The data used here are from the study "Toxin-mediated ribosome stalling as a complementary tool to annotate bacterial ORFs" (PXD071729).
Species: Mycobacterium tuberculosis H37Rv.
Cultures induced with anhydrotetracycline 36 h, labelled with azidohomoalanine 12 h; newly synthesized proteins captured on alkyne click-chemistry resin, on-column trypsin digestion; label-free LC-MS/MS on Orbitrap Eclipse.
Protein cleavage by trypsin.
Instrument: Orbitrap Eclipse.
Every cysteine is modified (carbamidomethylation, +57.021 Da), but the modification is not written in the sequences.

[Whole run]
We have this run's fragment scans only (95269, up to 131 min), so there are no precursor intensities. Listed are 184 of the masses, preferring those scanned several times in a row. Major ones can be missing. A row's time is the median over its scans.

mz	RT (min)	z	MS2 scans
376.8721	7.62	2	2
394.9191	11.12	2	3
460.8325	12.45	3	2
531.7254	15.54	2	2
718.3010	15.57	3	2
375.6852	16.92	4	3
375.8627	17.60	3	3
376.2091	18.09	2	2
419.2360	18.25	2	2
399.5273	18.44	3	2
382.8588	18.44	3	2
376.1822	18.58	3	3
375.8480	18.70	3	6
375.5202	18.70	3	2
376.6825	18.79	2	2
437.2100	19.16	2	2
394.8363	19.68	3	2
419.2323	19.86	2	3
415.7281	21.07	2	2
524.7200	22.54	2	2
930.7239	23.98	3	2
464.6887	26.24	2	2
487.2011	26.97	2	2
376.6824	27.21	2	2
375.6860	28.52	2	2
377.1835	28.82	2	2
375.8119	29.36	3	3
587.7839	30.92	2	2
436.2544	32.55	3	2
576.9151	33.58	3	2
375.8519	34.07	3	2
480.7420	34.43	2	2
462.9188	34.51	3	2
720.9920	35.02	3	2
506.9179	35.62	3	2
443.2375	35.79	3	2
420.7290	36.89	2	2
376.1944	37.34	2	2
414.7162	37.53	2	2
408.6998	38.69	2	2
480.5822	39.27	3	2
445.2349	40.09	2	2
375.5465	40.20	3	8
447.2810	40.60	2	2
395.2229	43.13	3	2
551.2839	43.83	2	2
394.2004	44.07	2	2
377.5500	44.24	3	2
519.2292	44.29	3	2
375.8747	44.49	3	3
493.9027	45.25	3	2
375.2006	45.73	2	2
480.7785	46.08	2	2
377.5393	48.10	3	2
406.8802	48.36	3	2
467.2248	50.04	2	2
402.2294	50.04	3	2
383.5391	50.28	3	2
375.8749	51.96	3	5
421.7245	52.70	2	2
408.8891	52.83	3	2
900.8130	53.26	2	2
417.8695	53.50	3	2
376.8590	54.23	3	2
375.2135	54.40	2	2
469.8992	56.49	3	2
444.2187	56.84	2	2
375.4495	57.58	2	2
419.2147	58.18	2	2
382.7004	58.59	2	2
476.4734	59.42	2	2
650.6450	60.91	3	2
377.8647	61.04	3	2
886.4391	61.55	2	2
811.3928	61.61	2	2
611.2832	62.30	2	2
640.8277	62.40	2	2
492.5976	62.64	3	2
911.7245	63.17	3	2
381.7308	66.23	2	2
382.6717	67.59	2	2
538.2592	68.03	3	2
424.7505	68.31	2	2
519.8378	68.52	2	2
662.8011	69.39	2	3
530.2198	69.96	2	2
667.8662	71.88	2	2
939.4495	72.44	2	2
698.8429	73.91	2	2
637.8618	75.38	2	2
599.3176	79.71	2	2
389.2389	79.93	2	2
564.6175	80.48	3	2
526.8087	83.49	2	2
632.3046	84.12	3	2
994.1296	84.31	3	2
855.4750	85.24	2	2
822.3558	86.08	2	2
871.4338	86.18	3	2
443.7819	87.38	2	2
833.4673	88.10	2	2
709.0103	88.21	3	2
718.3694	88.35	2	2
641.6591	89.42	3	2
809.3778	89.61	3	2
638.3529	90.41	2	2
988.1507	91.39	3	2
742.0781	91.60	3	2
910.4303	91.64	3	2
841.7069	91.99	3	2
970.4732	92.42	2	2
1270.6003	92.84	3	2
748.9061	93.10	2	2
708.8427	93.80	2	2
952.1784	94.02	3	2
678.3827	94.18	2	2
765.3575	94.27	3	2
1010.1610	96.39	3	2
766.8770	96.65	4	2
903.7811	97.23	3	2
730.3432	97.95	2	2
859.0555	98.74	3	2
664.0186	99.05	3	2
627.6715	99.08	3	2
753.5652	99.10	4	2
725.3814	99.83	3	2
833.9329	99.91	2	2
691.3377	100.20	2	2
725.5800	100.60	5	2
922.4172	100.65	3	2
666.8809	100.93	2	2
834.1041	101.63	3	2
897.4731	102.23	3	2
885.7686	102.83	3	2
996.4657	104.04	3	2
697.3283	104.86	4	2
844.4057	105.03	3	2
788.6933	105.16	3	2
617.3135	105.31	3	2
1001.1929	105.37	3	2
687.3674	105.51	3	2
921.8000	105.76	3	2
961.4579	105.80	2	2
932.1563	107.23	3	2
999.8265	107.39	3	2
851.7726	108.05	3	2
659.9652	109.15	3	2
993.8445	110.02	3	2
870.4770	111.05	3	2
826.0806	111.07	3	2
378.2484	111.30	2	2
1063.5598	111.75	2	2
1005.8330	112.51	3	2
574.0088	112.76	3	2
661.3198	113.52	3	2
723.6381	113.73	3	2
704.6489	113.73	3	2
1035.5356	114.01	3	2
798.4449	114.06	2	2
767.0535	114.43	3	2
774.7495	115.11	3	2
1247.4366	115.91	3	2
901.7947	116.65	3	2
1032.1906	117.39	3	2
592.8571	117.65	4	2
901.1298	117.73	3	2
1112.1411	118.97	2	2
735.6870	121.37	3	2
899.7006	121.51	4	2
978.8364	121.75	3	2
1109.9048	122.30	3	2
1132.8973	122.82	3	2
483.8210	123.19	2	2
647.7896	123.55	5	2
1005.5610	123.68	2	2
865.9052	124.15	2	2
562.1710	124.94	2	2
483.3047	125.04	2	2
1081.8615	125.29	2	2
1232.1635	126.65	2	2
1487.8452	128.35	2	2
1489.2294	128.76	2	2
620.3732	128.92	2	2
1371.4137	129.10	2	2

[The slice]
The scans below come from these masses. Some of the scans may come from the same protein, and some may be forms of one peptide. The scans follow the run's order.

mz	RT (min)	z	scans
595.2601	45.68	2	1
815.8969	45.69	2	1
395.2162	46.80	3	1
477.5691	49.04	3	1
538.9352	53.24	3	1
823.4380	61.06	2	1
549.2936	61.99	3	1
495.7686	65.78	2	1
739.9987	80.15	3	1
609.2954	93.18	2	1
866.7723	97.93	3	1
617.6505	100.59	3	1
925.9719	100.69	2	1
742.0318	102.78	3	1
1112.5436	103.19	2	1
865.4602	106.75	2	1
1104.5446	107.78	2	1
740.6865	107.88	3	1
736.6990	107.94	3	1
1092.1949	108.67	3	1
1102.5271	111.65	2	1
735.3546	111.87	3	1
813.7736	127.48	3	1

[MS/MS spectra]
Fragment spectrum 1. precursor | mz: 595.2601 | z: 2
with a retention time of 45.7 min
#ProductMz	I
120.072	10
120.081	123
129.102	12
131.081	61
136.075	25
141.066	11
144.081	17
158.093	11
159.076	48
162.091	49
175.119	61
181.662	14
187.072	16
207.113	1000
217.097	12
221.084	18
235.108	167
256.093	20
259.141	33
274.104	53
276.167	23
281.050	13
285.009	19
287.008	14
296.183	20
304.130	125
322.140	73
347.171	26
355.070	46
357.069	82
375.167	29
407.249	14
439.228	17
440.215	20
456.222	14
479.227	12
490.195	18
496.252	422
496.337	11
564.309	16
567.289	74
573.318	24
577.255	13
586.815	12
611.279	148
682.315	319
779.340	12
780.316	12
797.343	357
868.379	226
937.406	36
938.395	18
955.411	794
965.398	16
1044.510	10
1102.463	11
Call: SFSADADGYTR
Reliability: near certain
Protein: Polyketide synthase Pks13 (pks13, I6X8D2)
Fragment matches: 175.119 is y1 +R | 276.167 is y2 +T | 439.228 is y3 +Y | 496.252 is y4 +G | 611.279 is y5 +D | 682.315 is y6 +A | 797.343 is y7 +D | 868.379 is y8 +A | 955.411 is y9 +S | 235.108 is b2 +SF | 322.140 is b3 +S | 158.093 is y1-NH3 | 259.141 is y2-NH3 | 479.227 is y4-NH3 | 779.340 is y7-H2O | 780.316 is y7-NH3 | 937.406 is y9-H2O | 217.097 is b2-H2O | 304.130 is b3-H2O | 375.167 is b4-H2O | 490.195 is b5-H2O | 207.113 is a2 | 131.081 is int. SA-CO | 141.066 is int. SA-H2O | 159.076 is int. SA | 187.072 is int. AD | 256.093 is int. SAD-H2O | 274.104 is int. SAD | 120.081 is imm F | 136.075 is imm Y

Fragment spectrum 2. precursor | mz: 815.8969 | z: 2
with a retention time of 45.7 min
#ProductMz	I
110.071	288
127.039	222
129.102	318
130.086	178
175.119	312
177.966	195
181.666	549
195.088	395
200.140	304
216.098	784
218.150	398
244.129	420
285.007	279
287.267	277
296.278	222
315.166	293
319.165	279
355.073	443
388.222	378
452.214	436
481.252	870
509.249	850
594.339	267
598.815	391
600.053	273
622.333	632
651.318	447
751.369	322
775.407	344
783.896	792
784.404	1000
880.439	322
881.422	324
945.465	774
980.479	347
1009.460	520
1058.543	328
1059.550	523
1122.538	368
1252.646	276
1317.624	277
Call: TNVGHLESAAGAASM[Oxidation]AK
Reliability: near certain
Protein: Polyketide synthase Pks13 (pks13, I6X8D2)
Fragment matches: 218.150 is y2 +AK | 452.214 is y4 +SM[Oxidation] | 651.318 is y7 +GAA | 1009.460 is y11 | 1122.538 is y12 +L | 216.098 is b2 +TN | 315.166 is b3 +V | 509.249 is b5 +GH | 622.333 is b6 +L | 751.369 is b7 +E | 980.479 is b10 +SAA | 129.102 is y1-H2O | 130.086 is y1-NH3 | 200.140 is y2-H2O | 388.222 is y4-CH4SO | 945.465 is y11-CH4SO | 1058.543 is y12-CH4SO | 481.252 is a5 | 594.339 is a6 | 783.896 is prec-CH4SO++ | 110.071 is imm H | 784.404 is prec-CH4SO++ M+1

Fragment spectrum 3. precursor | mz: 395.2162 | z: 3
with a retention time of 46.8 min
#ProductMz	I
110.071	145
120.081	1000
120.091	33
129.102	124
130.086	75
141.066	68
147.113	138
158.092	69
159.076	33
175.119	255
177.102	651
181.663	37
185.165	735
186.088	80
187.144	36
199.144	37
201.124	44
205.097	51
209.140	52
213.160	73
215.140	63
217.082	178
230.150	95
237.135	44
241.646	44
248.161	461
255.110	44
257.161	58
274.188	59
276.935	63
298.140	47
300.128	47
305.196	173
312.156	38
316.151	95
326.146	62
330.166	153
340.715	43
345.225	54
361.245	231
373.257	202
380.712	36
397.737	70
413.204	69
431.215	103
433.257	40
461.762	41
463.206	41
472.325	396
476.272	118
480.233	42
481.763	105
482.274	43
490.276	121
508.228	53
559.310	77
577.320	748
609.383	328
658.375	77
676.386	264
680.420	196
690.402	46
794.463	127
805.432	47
Call: GFGGANAHVVVR
Reliability: near certain
Protein: Polyketide synthase Pks13 (pks13, I6X8D2)
Fragment matches: 175.119 is y1 +R | 274.188 is y2 +V | 373.257 is y3 +V | 472.325 is y4 +V | 609.383 is y5 +H | 305.196 is y5++ | 680.420 is y6 +A | 340.715 is y6++ | 794.463 is y7 +N | 397.737 is y7++ | 433.257 is y8++ +A | 461.762 is y9++ +G | 490.276 is y10++ +G | 205.097 is b2 +GF | 158.092 is y1-NH3 | 257.161 is y2-NH3 | 481.763 is y10-NH3++ | 177.102 is a2 | 186.088 is int. AN | 199.144 is int. VV | 209.140 is int. HV-CO | 237.135 is int. HV | 300.128 is int. GGAN | 110.071 is imm H | 120.081 is imm F

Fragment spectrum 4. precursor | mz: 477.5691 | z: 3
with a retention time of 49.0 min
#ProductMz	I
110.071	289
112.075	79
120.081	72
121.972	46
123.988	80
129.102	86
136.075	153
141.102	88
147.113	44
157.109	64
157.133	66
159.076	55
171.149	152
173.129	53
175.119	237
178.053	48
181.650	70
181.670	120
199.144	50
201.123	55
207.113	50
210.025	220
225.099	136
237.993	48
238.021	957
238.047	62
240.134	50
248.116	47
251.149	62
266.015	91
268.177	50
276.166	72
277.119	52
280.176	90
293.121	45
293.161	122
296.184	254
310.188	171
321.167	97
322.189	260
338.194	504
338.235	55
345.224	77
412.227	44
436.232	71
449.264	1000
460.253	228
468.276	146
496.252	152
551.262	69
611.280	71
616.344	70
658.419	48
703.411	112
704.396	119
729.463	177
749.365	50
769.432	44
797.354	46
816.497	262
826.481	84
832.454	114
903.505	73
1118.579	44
Relative to scan 1, this peptide measures about 241.18 Da heavier. Shared peaks include scan 1's y1, y2, y4, y5 and y7.
Call: IKSFSADADGYTR
Reliability: very likely
Protein: Polyketide synthase Pks13 (pks13, I6X8D2)
Fragment matches: 175.119 is y1 +R | 276.166 is y2 +T | 496.252 is y4 +GY | 611.280 is y5 +D | 797.354 is y7 +DA | 157.109 is y1-H2O | 616.344 is b6-H2O | 120.081 is imm F | 136.075 is imm Y

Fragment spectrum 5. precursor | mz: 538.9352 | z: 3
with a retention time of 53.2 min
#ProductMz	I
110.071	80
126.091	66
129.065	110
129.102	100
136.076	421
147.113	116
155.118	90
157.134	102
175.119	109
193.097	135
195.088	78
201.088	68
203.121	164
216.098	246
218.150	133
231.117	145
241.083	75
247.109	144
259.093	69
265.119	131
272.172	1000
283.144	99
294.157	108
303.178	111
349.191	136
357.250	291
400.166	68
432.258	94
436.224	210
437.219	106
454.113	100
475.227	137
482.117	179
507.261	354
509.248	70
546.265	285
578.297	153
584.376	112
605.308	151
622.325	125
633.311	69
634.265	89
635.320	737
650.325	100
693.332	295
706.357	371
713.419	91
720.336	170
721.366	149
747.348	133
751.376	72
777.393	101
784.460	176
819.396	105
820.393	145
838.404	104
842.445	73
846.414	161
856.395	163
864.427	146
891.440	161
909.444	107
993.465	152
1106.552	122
Against scan 2, this peptide measures about 16.00 Da lighter. The peaks in common include that scan's b2, b5, b7 and y2. Shifted by that mass: scan 2's y4 to 436.224, y7 to 635.320, y11 to 993.465, y12 to 1106.552.
Call: TNVGHLESAAGAASMAK
Reliability: near certain
Protein: Polyketide synthase Pks13 (pks13, I6X8D2)
Fragment matches: 147.113 is y1 +K | 218.150 is y2 +A | 349.191 is y3 +M | 436.224 is y4 +S | 507.261 is y5 +A | 578.297 is y6 +A | 635.320 is y7 +G | 706.357 is y8 +A | 777.393 is y9 +A | 864.427 is y10 +S | 993.465 is y11 +E | 1106.552 is y12 +L | 216.098 is b2 +TN | 509.248 is b5 +VGH | 751.376 is b7 +LE | 838.404 is b8 +S | 909.444 is b9 +A | 129.102 is y1-H2O | 846.414 is y10-H2O | 605.308 is b6-NH3 | 820.393 is b8-H2O | 891.440 is b9-H2O | 546.265 is b12-NH3++ | 129.065 is int. AG | 195.088 is int. GH | 294.157 is int. VGH | 110.071 is imm H
Further peaks fit a co-eluting peptide: GYYFAGDGAR/2 at m/z 538.74, with 175.119 is y1 | 303.178 is y3 | 475.227 is y5 | 693.332 is y7 | 856.395 is y8

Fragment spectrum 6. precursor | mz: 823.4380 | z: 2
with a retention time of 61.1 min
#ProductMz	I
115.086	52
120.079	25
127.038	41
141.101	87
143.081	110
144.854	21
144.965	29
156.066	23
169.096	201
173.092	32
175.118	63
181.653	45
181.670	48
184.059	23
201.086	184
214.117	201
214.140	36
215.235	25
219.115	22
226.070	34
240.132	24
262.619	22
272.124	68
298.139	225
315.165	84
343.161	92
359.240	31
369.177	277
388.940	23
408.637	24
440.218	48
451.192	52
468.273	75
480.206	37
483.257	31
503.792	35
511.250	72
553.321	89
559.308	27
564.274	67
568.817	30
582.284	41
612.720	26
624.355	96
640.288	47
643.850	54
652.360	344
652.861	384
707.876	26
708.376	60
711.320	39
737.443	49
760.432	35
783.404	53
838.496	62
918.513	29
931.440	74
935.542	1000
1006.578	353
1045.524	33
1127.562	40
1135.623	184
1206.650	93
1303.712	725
Call: AAAEPAEAPTLAGHALR
Reliability: near certain
Protein: Polyketide synthase Pks13 (pks13, I6X8D2)
Fragment matches: 175.118 is y1 +R | 359.240 is y3 +AL | 553.321 is y5 +GH | 624.355 is y6 +A | 737.443 is y7 +L | 838.496 is y8 +T | 935.542 is y9 +P | 468.273 is y9++ | 1006.578 is y10 +A | 503.792 is y10++ | 1135.623 is y11 +E | 1206.650 is y12 +A | 1303.712 is y13 +P | 652.360 is y13++ | 143.081 is b2 +AA | 214.117 is b3 +A | 343.161 is b4 +E | 440.218 is b5 +P | 511.250 is b6 +A | 640.288 is b7 +E | 711.320 is b8 +A | 918.513 is y9-NH3 | 559.308 is y11-H2O++ | 643.850 is y13-NH3++ | 707.876 is y14-H2O++ | 708.376 is y14-NH3++ | 115.086 is a2 | 315.165 is a4 | 483.257 is a6 | 141.101 is int. PA-CO | 169.096 is int. PA | 173.092 is int. AE-CO | 201.086 is int. AE | 272.124 is int. AAE | 298.139 is int. AEP | 369.177 is int. AAEP | 652.861 is y13++ M+1

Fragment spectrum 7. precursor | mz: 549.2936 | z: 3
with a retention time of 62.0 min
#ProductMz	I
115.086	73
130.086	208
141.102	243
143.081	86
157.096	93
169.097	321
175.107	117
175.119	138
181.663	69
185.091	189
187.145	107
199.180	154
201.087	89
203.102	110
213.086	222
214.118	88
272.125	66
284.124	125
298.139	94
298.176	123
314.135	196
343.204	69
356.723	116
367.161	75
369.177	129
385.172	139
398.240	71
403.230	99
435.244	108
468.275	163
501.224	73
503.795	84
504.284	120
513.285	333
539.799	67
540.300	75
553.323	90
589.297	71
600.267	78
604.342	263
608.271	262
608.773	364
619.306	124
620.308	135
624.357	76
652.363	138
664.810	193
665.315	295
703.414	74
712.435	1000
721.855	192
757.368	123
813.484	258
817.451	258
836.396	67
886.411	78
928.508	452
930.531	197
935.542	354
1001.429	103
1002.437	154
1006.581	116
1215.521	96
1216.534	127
Same neutral mass as scan 6, at another charge. Shared peaks include scan 6's y1, y5, y6, y9, y9++, y10, y10++ and y13++.
Call: AAAEPAEAPTLAGHALR
Reliability: very likely
Protein: Polyketide synthase Pks13 (pks13, I6X8D2)
Fragment matches: 175.119 is y1 +R | 553.323 is y5 | 624.357 is y6 +A | 935.542 is y9 +PTL | 468.275 is y9++ | 1006.581 is y10 +A | 503.795 is y10++ | 652.363 is y13++ +PAE | 143.081 is b2 +AA | 214.118 is b3 +A | 115.086 is a2
Further peaks fit a co-eluting peptide: APDTPEVVLR/2 at m/z 548.80, with 169.097 is b2 | 284.124 is b3 | 385.172 is b4 | 712.435 is y6 | 813.484 is y7 | 928.508 is y8

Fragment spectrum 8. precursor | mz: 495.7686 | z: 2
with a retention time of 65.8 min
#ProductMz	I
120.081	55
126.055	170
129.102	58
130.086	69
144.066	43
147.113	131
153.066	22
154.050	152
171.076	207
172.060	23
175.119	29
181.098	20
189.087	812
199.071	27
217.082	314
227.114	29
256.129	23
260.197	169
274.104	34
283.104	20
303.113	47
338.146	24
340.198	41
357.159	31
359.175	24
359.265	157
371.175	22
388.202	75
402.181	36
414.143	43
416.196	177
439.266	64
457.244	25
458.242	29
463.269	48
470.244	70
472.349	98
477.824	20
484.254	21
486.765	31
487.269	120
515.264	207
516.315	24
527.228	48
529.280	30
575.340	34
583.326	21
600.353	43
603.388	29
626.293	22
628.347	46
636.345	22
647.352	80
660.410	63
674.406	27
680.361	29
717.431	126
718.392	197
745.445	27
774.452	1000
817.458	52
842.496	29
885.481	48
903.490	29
Call: SEGGGMLVLK
Reliability: near certain
Protein: Polyketide synthase Pks13 (pks13, I6X8D2)
Fragment matches: 147.113 is y1 +K | 260.197 is y2 +L | 359.265 is y3 +V | 472.349 is y4 +L | 603.388 is y5 +M | 660.410 is y6 +G | 717.431 is y7 +G | 774.452 is y8 +G | 903.490 is y9 +E | 217.082 is b2 +SE | 274.104 is b3 +G | 129.102 is y1-H2O | 130.086 is y1-NH3 | 885.481 is y9-H2O | 199.071 is b2-H2O | 189.087 is a2 | 486.765 is prec-H2O++ | 303.113 is int. GGGM | 359.175 is int. GGML
Further peaks fit a co-eluting peptide: SSVAMELVR/2 at m/z 496.26, with 175.119 is y1 | 516.315 is y4 | 647.352 is y5 | 718.392 is y6 | 817.458 is y7

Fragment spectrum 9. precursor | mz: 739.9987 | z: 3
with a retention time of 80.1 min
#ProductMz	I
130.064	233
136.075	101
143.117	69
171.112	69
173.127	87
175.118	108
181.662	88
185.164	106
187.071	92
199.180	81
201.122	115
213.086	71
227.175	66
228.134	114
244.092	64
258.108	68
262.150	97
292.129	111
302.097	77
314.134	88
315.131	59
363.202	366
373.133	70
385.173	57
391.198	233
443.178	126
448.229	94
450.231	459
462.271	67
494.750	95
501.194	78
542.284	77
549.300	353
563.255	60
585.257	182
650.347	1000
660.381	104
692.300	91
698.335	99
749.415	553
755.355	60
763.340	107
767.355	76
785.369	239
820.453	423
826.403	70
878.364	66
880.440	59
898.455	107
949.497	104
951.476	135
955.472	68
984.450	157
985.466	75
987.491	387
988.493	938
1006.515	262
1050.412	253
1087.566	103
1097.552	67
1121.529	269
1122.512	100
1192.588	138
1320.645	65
Call: IIEGEPETDLAGDDAEDWSR
Reliability: very likely
Protein: Polyketide synthase Pks13 (pks13, I6X8D2)
Fragment matches: 175.118 is y1 +R | 262.150 is y2 +S | 448.229 is y3 +W | 563.255 is y4 +D | 692.300 is y5 +E | 763.340 is y6 +A | 878.364 is y7 +D | 1050.412 is y9 +GD | 227.175 is b2 +II | 542.284 is b5 +EGE | 984.450 is b9 | 199.180 is a2
Further peaks fit a co-eluting peptide: LSPDTAAEIGAADGEAVTVSTSR/3 at m/z 740.03, with 201.122 is b2 | 450.231 is y4 | 549.300 is y5 | 650.347 is y6 | 749.415 is y7 | 785.369 is b8 | 820.453 is y8 | 898.455 is b9 | 949.497 is y9 | 955.472 is b10 | 1006.515 is y10 | 1097.552 is b12 | 1320.645 is y14

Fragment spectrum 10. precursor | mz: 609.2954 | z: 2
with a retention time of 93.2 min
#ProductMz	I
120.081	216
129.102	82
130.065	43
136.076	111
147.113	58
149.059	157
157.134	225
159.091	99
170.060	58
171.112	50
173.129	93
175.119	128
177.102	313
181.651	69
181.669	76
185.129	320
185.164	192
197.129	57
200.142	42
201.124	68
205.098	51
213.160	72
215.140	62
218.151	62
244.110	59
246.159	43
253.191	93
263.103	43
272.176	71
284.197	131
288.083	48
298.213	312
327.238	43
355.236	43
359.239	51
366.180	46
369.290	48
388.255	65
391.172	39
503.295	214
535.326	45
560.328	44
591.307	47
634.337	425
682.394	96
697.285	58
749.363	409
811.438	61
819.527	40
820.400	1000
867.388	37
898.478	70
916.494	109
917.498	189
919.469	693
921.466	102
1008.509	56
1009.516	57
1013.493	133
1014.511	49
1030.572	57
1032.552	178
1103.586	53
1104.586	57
Call: GFDSEFFAVAK
Reliability: near certain
Protein: Polyketide synthase Pks13 (pks13, I6X8D2)
Fragment matches: 147.113 is y1 +K | 218.151 is y2 +A | 388.255 is y4 +AV | 535.326 is y5 +F | 682.394 is y6 +F | 811.438 is y7 +E | 898.478 is y8 +S | 1013.493 is y9 +D | 205.098 is b2 +GF | 129.102 is y1-H2O | 200.142 is y2-H2O | 201.124 is y2-NH3 | 177.102 is a2 | 120.081 is imm F

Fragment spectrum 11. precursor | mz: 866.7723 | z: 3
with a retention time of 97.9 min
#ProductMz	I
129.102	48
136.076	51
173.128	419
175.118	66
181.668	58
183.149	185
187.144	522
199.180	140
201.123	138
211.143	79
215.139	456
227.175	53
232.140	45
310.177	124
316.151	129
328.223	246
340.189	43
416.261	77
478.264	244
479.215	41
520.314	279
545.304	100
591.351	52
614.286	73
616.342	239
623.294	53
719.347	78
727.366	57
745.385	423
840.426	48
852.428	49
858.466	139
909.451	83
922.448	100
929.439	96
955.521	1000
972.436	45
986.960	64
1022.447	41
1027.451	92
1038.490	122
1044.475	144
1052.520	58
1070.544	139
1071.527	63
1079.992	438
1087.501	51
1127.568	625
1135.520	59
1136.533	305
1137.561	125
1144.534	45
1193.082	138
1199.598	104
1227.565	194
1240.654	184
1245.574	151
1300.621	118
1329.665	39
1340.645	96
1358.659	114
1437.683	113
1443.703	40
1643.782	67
Call: TVDYIEAHGTGTILGDPIEAEALGR
Reliability: near certain
Protein: Polyketide synthase Pks13 (pks13, I6X8D2)
Fragment matches: 175.118 is y1 +R | 232.140 is y2 +G | 416.261 is y4 +AL | 545.304 is y5 +E | 616.342 is y6 +A | 745.385 is y7 +E | 858.466 is y8 +I | 955.521 is y9 +P | 478.264 is y9++ | 1070.544 is y10 +D | 1127.568 is y11 +G | 1240.654 is y12 +L | 1199.598 is y23++ | 201.123 is b2 +TV | 316.151 is b3 +D | 479.215 is b4 +Y | 929.439 is b8 | 1087.501 is b10 +GT | 1144.534 is b11 +G | 1245.574 is b12 +T | 623.294 is b12++ | 1358.659 is b13 +I | 1643.782 is b16 +LGD | 1227.565 is b12-H2O | 614.286 is b12-H2O++ | 1340.645 is b13-H2O | 173.128 is a2 | 183.149 is int. PI-CO | 187.144 is int. TI-CO | 199.180 is int. IL-CO | 211.143 is int. PI | 215.139 is int. TI | 227.175 is int. IL | 328.223 is int. TIL | 340.189 is int. PIE | 136.076 is imm Y

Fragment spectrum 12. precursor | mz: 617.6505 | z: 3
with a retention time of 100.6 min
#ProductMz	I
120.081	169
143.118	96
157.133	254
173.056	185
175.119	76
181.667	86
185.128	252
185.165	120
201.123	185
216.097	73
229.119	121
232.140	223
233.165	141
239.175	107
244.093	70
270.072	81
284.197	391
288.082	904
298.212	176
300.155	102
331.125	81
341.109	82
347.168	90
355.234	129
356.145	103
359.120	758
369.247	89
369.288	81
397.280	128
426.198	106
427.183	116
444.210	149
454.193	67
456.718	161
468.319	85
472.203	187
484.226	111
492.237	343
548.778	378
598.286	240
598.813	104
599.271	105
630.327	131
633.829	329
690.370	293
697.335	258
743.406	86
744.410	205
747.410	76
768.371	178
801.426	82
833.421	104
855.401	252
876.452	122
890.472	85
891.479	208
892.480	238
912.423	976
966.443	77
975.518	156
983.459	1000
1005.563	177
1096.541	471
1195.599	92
Call: DGDAILAVIAGSAVNHDGR
Reliability: near certain
Protein: Polyketide synthase Pks13 (pks13, I6X8D2)
Fragment matches: 175.119 is y1 +R | 232.140 is y2 +G | 347.168 is y3 +D | 484.226 is y4 +H | 697.335 is y6 +VN | 768.371 is y7 +A | 855.401 is y8 +S | 912.423 is y9 +G | 456.718 is y9++ | 983.459 is y10 +A | 492.237 is y10++ | 1096.541 is y11 +I | 548.778 is y11++ | 633.829 is y13++ +AV | 690.370 is y14++ +L | 173.056 is b2 +DG | 288.082 is b3 +D | 359.120 is b4 +A | 472.203 is b5 +I | 966.443 is y10-NH3 | 270.072 is b3-H2O | 341.109 is b4-H2O | 454.193 is b5-H2O | 331.125 is a4 | 444.210 is a5 | 157.133 is int. AI-CO | 185.128 is int. AI | 216.097 is int. AGS | 244.093 is int. GDA | 284.197 is int. LAV | 298.212 is int. AIL | 300.155 is int. DAI | 355.234 is int. AVIA | 369.247 is int. AILA | 397.280 is int. ILAV

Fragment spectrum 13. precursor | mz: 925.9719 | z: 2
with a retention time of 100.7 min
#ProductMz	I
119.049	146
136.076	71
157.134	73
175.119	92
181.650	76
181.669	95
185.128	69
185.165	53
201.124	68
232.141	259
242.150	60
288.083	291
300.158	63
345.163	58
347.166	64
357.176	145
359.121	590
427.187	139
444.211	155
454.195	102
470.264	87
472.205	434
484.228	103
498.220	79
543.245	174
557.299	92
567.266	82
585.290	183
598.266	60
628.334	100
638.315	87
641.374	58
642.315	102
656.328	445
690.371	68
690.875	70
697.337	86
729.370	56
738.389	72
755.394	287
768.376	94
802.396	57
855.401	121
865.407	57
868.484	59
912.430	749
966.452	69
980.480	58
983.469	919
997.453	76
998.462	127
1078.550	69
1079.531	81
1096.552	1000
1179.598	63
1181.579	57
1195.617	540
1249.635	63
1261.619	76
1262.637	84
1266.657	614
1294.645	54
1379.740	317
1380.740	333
The same neutral mass as scan 12, in a different charge state and at about the same time. The peaks in common include that scan's y4, y6, y7, y8, y9, y10, y11 and y14++.
Call: DGDAILAVIAGSAVNHDGR
Reliability: near certain
Protein: Polyketide synthase Pks13 (pks13, I6X8D2)
Fragment matches: 175.119 is y1 +R | 232.141 is y2 +G | 347.166 is y3 +D | 484.228 is y4 +H | 598.266 is y5 +N | 697.337 is y6 +V | 768.376 is y7 +A | 855.401 is y8 +S | 912.430 is y9 +G | 983.469 is y10 +A | 1096.552 is y11 +I | 1195.617 is y12 +V | 1266.657 is y13 +A | 1379.740 is y14 +L | 690.371 is y14++ | 288.083 is b3 +DGD | 359.121 is b4 +A | 472.205 is b5 +I | 585.290 is b6 +L | 656.328 is b7 +A | 755.394 is b8 +V | 868.484 is b9 +I | 1078.550 is y11-H2O | 1079.531 is y11-NH3 | 1249.635 is y13-NH3 | 454.195 is b5-H2O | 638.315 is b7-H2O | 444.211 is a5 | 628.334 is a7 | 157.134 is int. AI-CO | 185.128 is int. AI | 242.150 is int. IAG | 300.158 is int. DAI | 357.176 is int. GDAI | 690.875 is y14++ M+1 | 1380.740 is y14 M+1

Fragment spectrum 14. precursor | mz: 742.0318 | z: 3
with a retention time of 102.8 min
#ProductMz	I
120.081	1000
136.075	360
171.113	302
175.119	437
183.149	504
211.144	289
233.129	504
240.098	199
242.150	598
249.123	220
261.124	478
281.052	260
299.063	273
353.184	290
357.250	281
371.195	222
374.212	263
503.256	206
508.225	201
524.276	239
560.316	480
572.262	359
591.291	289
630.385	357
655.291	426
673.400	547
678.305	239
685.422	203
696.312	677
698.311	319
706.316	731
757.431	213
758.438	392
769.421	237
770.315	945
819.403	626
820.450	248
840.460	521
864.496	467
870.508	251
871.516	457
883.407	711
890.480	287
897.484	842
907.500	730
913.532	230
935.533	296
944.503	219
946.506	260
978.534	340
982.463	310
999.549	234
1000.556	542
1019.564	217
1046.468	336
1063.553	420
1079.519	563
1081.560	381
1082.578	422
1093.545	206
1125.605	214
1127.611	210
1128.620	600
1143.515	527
Call: LPPSINFAGPSPYIDFDAM[Oxidation]R
Reliability: near certain
Protein: Polyketide synthase Pks13 (pks13, I6X8D2)
Fragment matches: 175.119 is y1 +R | 508.225 is y4 +DAM[Oxidation] | 655.291 is y5 +F | 770.315 is y6 +D | 883.407 is y7 +I | 1046.468 is y8 +Y | 1143.515 is y9 +P | 572.262 is y9++ | 211.144 is b2 +LP | 769.421 is b7 | 840.460 is b8 +A | 897.484 is b9 +G | 1081.560 is b11 +PS | 591.291 is y5-CH4SO | 706.316 is y6-CH4SO | 819.403 is y7-CH4SO | 982.463 is y8-CH4SO | 1079.519 is y9-CH4SO | 1063.553 is b11-H2O | 183.149 is a2 | 120.081 is imm F | 136.075 is imm Y

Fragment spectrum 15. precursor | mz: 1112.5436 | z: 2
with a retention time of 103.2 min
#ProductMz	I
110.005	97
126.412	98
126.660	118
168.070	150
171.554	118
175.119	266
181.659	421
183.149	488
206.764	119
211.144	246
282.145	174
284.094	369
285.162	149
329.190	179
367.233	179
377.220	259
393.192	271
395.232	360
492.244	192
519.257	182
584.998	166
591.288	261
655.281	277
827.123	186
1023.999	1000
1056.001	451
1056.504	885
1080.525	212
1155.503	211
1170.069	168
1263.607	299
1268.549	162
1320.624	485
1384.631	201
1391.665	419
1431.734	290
Same neutral mass as scan 14, in a different charge state and at about the same time. Shared peaks include that scan's b2, y1 and y5.
Call: LPPSINFAGPSPYIDFDAM[Oxidation]R
Reliability: very likely
Protein: Polyketide synthase Pks13 (pks13, I6X8D2)
Fragment matches: 175.119 is y1 +R | 393.192 is y3 +AM[Oxidation] | 655.281 is y5 +FD | 1384.631 is y12 | 1056.001 is y19++ | 211.144 is b2 +LP | 395.232 is b4 +PS | 591.288 is y5-CH4SO | 1263.607 is y11-CH4SO | 1320.624 is y12-CH4SO | 1391.665 is y13-CH4SO | 1023.999 is y19-CH4SO++ | 377.220 is b4-H2O | 183.149 is a2 | 367.233 is a4 | 282.145 is int. PPS | 1056.504 is y19++ M+1

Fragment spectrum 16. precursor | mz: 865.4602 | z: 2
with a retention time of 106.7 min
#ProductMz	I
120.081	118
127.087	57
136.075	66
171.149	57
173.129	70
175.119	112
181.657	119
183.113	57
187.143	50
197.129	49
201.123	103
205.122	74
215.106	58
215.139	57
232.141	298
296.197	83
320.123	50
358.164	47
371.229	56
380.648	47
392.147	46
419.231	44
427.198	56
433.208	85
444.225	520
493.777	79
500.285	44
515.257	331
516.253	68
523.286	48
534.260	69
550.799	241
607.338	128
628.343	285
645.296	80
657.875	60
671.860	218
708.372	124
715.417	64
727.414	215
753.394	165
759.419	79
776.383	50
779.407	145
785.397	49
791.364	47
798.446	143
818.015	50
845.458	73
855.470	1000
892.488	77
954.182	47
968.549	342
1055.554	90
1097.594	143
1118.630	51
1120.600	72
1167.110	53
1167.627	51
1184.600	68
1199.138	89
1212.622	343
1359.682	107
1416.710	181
Call: VTLGFDEIGAVLAPDGR
Reliability: near certain
Protein: Polyketide synthase Pks13 (pks13, I6X8D2)
Fragment matches: 175.119 is y1 +R | 232.141 is y2 +G | 444.225 is y4 +PD | 515.257 is y5 +A | 628.343 is y6 +L | 727.414 is y7 +V | 798.446 is y8 +A | 855.470 is y9 +G | 968.549 is y10 +I | 1097.594 is y11 +E | 1212.622 is y12 +D | 1359.682 is y13 +F | 1416.710 is y14 +G | 201.123 is b2 +VT | 371.229 is b4 +LG | 427.198 is y4-NH3 | 419.231 is y9-H2O++ | 183.113 is b2-H2O | 296.197 is b3-H2O | 500.285 is b5-H2O | 173.129 is a2 | 187.143 is int. TL-CO | 197.129 is int. TL-H2O | 215.139 is int. TL | 320.123 is int. GFD | 358.164 is int. DEI | 392.147 is int. FDE | 433.208 is int. LGFD | 120.081 is imm F

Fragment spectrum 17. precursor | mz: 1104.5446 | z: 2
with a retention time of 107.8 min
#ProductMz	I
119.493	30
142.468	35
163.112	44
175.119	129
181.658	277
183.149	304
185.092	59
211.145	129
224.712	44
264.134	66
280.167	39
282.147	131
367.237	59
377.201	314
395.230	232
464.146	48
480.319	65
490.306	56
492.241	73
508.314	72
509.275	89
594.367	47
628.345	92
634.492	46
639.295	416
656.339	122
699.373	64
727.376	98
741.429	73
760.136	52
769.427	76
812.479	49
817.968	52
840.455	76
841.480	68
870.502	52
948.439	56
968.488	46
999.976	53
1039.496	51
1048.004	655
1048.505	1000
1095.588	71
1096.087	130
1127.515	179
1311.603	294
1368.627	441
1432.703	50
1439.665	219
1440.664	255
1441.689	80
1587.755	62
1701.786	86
Relative to scan 15, this peptide measures about 16.00 Da lighter. The peaks in common include that scan's b2, b4 and y1. Moved by the same mass, divided by the ion's charge: that scan's y3 to 377.201, y5 to 639.295, y12 to 1368.627, y19++ to 1048.004.
Call: LPPSINFAGPSPYIDFDAMR
Reliability: near certain
Protein: Polyketide synthase Pks13 (pks13, I6X8D2)
Fragment matches: 175.119 is y1 +R | 377.201 is y3 +AM | 639.295 is y5 +FD | 1127.515 is y9 | 1311.603 is y11 +PS | 1368.627 is y12 +G | 1439.665 is y13 +A | 1048.004 is y19++ | 211.145 is b2 +LP | 395.230 is b4 +PS | 508.314 is b5 +I | 769.427 is b7 +NF | 840.455 is b8 +A | 1039.496 is y19-NH3++ | 490.306 is b5-H2O | 183.149 is a2 | 367.237 is a4 | 480.319 is a5 | 741.429 is a7 | 185.092 is int. PS | 264.134 is int. PPS-H2O | 282.147 is int. PPS | 509.275 is int. PPSIN | 656.339 is int. PPSINF | 1048.505 is y19++ M+1 | 1440.664 is y13 M+1

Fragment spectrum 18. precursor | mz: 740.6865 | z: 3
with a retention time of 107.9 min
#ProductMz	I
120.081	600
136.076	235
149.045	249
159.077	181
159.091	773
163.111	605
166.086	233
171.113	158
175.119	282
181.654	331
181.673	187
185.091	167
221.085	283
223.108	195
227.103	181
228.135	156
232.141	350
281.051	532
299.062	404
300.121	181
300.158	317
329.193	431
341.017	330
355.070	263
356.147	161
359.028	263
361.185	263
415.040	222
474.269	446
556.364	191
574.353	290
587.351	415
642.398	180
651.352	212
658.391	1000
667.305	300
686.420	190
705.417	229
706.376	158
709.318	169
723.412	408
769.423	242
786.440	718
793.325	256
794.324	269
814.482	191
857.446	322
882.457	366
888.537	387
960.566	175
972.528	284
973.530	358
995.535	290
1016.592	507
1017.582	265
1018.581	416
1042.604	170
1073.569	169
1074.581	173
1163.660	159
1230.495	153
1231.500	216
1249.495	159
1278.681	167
Call: FPGEM[Oxidation]NTPEQTWQALLEGR
Reliability: near certain
Protein: Polyketide synthase Pks13 (pks13, I6X8D2)
Fragment matches: 175.119 is y1 +R | 232.141 is y2 +G | 361.185 is y3 +E | 474.269 is y4 +L | 587.351 is y5 +L | 658.391 is y6 +A | 786.440 is y7 +Q | 972.528 is y8 +W | 1073.569 is y9 +T | 793.325 is b7 | 769.423 is y7-NH3 | 1231.500 is b11-NH3 | 300.158 is int. LEG | 120.081 is imm F | 159.091 is imm W | 1074.581 is y9 M+1
Further peaks fit a co-eluting peptide: TTDFGAFVSLLPGR/2 at m/z 740.90, with 329.193 is y3 | 642.398 is y6 | 888.537 is y8 | 1016.592 is y10 | 1163.660 is y11 | 1278.681 is y12

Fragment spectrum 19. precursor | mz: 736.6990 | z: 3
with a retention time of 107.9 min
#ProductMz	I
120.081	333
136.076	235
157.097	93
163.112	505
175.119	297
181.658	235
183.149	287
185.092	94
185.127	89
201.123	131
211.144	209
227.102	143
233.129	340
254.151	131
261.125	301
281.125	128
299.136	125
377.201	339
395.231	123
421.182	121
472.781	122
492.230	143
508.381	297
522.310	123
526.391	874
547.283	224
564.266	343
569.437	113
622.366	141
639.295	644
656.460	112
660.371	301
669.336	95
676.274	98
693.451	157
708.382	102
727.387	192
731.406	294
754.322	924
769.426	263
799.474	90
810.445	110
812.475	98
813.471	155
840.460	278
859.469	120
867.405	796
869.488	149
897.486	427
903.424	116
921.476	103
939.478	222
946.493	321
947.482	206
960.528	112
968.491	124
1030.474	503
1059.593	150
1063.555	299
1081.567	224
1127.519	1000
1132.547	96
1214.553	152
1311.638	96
The same neutral mass as scan 17, in a different charge state and at about the same time. Recurring here: that scan's b2, b4, b7, b8, y1, y3, y5 and y9.
Call: LPPSINFAGPSPYIDFDAMR
Reliability: near certain
Protein: Polyketide synthase Pks13 (pks13, I6X8D2)
Fragment matches: 175.119 is y1 +R | 377.201 is y3 +AM | 492.230 is y4 +D | 639.295 is y5 +F | 754.322 is y6 +D | 867.405 is y7 +I | 1030.474 is y8 +Y | 1127.519 is y9 +P | 564.266 is y9++ | 1214.553 is y10 +S | 211.144 is b2 +LP | 395.231 is b4 +PS | 622.366 is b6 +IN | 769.426 is b7 +F | 840.460 is b8 +A | 897.486 is b9 +G | 1081.567 is b11 +PS | 1063.555 is b11-H2O | 183.149 is a2 | 869.488 is a9 | 157.097 is int. PS-CO | 185.092 is int. PS | 201.123 is int. SI | 233.129 is int. PY-CO | 261.125 is int. PY | 120.081 is imm F | 136.076 is imm Y
Further peaks fit a co-eluting peptide: IDKNPELEPLLSQAIEAATR/3 at m/z 736.73, with 547.283 is y5 | 660.371 is y6 | 731.406 is y7 | 859.469 is y8 | 939.478 is b8 | 946.493 is y9

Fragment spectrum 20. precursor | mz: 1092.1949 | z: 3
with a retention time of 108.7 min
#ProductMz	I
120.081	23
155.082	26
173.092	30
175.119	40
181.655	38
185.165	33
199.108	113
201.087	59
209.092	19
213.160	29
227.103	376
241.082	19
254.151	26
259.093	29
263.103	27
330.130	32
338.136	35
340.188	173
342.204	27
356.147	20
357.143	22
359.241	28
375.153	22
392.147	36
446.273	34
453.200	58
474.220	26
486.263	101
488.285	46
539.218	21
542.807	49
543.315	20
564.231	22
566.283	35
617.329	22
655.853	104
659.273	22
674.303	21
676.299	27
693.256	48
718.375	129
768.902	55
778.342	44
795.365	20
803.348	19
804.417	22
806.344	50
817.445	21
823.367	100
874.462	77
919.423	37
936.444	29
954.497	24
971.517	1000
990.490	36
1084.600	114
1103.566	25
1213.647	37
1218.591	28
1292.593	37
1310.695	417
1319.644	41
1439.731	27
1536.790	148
Call: FDEFGNIITDSAVAEEPEPELPGVTEEALR
Reliability: near certain
Protein: Polyketide synthase Pks13 (pks13, I6X8D2)
Fragment matches: 175.119 is y1 +R | 359.241 is y3 +AL | 488.285 is y4 +E | 617.329 is y5 +E | 718.375 is y6 +T | 817.445 is y7 +V | 874.462 is y8 +G | 971.517 is y9 +P | 486.263 is y9++ | 1084.600 is y10 +L | 542.807 is y10++ | 1213.647 is y11 +E | 1310.695 is y12 +P | 655.853 is y12++ | 1439.731 is y13 +E | 1536.790 is y14 +P | 768.902 is y14++ | 263.103 is b2 +FD | 392.147 is b3 +E | 539.218 is b4 +F | 823.367 is b7 +GNI | 936.444 is b8 +I | 954.497 is y9-NH3 | 693.256 is b6-NH3 | 806.344 is b7-NH3 | 919.423 is b8-NH3 | 1292.593 is b12-H2O | 795.365 is a7 | 155.082 is int. PG | 173.092 is int. AE-CO | 199.108 is int. EP-CO | 201.087 is int. AE | 209.092 is int. EP-H2O | 227.103 is int. EP | 241.082 is int. EE-H2O | 254.151 is int. PGV | 259.093 is int. EE | 330.130 is int. AEE | 338.136 is int. EEP-H2O | 340.188 is int. PEL | 356.147 is int. EEP | 375.153 is int. TDSA | 453.200 is int. EPEP | 566.283 is int. PEPEL | 120.081 is imm F

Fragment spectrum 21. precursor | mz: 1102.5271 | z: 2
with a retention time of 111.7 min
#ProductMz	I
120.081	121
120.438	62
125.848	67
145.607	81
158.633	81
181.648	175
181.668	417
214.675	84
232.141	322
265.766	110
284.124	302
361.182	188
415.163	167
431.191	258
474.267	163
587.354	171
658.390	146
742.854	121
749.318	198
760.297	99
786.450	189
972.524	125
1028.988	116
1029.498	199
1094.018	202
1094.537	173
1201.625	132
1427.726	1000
Against scan 18, this peptide measures about 16.00 Da lighter. Recurring here: scan 18's y2, y3, y4, y5, y6, y7 and y8.
Call: FPGEMNTPEQTWQALLEGR
Reliability: near certain
Protein: Polyketide synthase Pks13 (pks13, I6X8D2)
Fragment matches: 232.141 is y2 +GR | 361.182 is y3 +E | 474.267 is y4 +L | 587.354 is y5 +L | 658.390 is y6 +A | 786.450 is y7 +Q | 972.524 is y8 +W | 1201.625 is y10 +QT | 1427.726 is y12 +PE | 1028.988 is y18++ | 431.191 is b4 | 760.297 is b7-NH3 | 1094.018 is prec-NH3++ | 284.124 is int. PGE | 415.163 is int. PGEM | 120.081 is imm F | 1029.498 is y18++ M+1

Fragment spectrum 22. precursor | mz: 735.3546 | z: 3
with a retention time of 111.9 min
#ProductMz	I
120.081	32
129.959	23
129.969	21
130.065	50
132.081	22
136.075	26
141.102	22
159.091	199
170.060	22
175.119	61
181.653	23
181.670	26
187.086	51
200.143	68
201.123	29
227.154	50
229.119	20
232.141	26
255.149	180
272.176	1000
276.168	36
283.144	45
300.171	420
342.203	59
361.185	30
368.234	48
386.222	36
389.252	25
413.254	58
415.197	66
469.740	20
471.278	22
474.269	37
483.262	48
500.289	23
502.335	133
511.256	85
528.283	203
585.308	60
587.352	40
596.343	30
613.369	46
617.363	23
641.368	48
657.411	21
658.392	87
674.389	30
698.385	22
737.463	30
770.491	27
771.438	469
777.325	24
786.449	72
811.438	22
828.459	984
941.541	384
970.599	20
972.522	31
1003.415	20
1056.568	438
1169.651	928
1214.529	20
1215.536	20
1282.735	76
The same neutral mass as scan 21, at another charge and at about the same time. The peaks in common include scan 21's y2, y3, y4, y5, y6, y7 and y8.
Call: FPGEMNTPEQTWQALLEGR
Reliability: near certain
Protein: Polyketide synthase Pks13 (pks13, I6X8D2)
Fragment matches: 175.119 is y1 +R | 232.141 is y2 +G | 361.185 is y3 +E | 474.269 is y4 +L | 587.352 is y5 +L | 658.392 is y6 +A | 786.449 is y7 +Q | 972.522 is y8 +W | 777.325 is b7 | 1003.415 is b9 +PE | 641.368 is y6-NH3 | 528.283 is y9-H2O++ | 1214.529 is b11-H2O | 120.081 is imm F | 159.091 is imm W | 1215.536 is b11-H2O M+1
Further peaks fit a co-eluting peptide: WILDLGPGDILTR/2 at m/z 734.91, with 276.168 is y2 | 300.171 is b2 | 389.252 is y3 | 413.254 is b3 | 502.335 is y4 | 617.363 is y5 | 674.389 is y6 | 698.385 is b6 | 771.438 is y7 | 828.459 is y8 | 941.541 is y9 | 1056.568 is y10 | 1169.651 is y11 | 1282.735 is y12

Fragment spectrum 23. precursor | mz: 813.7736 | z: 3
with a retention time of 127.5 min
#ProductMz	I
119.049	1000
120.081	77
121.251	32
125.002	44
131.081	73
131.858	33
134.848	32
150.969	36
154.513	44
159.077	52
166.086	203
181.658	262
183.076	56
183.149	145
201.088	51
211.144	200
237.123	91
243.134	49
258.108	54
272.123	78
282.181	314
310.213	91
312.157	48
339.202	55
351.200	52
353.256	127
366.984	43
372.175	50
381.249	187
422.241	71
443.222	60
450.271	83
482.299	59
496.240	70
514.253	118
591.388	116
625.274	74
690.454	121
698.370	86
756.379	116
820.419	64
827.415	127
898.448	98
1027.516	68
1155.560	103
Call: EAALEELAAQEVTAPLVPLAVSAF
Reliability: very likely
Protein: Polyketide synthase Pks13 (pks13, I6X8D2)
Fragment matches: 166.086 is y1 +F | 237.123 is y2 +A | 201.088 is b2 +EA | 272.123 is b3 +A | 514.253 is b5 +LE | 756.379 is b7 +EL | 827.415 is b8 +A | 898.448 is b9 +A | 1155.560 is b11 +QE | 183.076 is b2-H2O | 496.240 is b5-H2O | 625.274 is b6-H2O | 282.181 is int. APL | 310.213 is int. PLV | 372.175 is int. LEE | 381.249 is int. APLV | 591.388 is int. PLVPLA | 120.081 is imm F

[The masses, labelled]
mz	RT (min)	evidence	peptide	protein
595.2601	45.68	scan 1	SFSADADGYTR	pks13
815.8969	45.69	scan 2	TNVGHLESAAGAASM[Oxidation]AK	pks13
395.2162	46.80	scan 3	GFGGANAHVVVR	pks13
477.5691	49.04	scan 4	IKSFSADADGYTR	pks13
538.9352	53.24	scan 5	TNVGHLESAAGAASMAK	pks13
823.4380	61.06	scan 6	AAAEPAEAPTLAGHALR	pks13
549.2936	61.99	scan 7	AAAEPAEAPTLAGHALR	pks13
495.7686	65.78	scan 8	SEGGGMLVLK	pks13
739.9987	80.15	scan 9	IIEGEPETDLAGDDAEDWSR	pks13
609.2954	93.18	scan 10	GFDSEFFAVAK	pks13
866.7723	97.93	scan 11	TVDYIEAHGTGTILGDPIEAEALGR	pks13
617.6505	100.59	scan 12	DGDAILAVIAGSAVNHDGR	pks13
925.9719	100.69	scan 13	DGDAILAVIAGSAVNHDGR	pks13
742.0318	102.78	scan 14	LPPSINFAGPSPYIDFDAM[Oxidation]R	pks13
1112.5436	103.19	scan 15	LPPSINFAGPSPYIDFDAM[Oxidation]R	pks13
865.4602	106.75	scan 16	VTLGFDEIGAVLAPDGR	pks13
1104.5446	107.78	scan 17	LPPSINFAGPSPYIDFDAMR	pks13
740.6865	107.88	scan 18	FPGEM[Oxidation]NTPEQTWQALLEGR	pks13
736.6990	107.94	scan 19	LPPSINFAGPSPYIDFDAMR	pks13
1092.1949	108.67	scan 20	FDEFGNIITDSAVAEEPEPELPGVTEEALR	pks13
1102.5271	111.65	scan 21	FPGEMNTPEQTWQALLEGR	pks13
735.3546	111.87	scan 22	FPGEMNTPEQTWQALLEGR	pks13
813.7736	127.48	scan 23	EAALEELAAQEVTAPLVPLAVSAF	pks13

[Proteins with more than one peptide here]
- Scans 1, 2, 3, 4, 5, 6, 7, 8, 9, 10, 11, 12, 13, 14, 15, 16, 17, 18, 19, 20, 21, 22 and 23: 15 peptides of Polyketide synthase Pks13 (pks13, I6X8D2). These scans cover residues 91-110, 128-146, 185-195, 322-361, 369-387, 416-440, 459-475, 485-504, 529-540, 560-606 and 609-632 of its 1733 residues.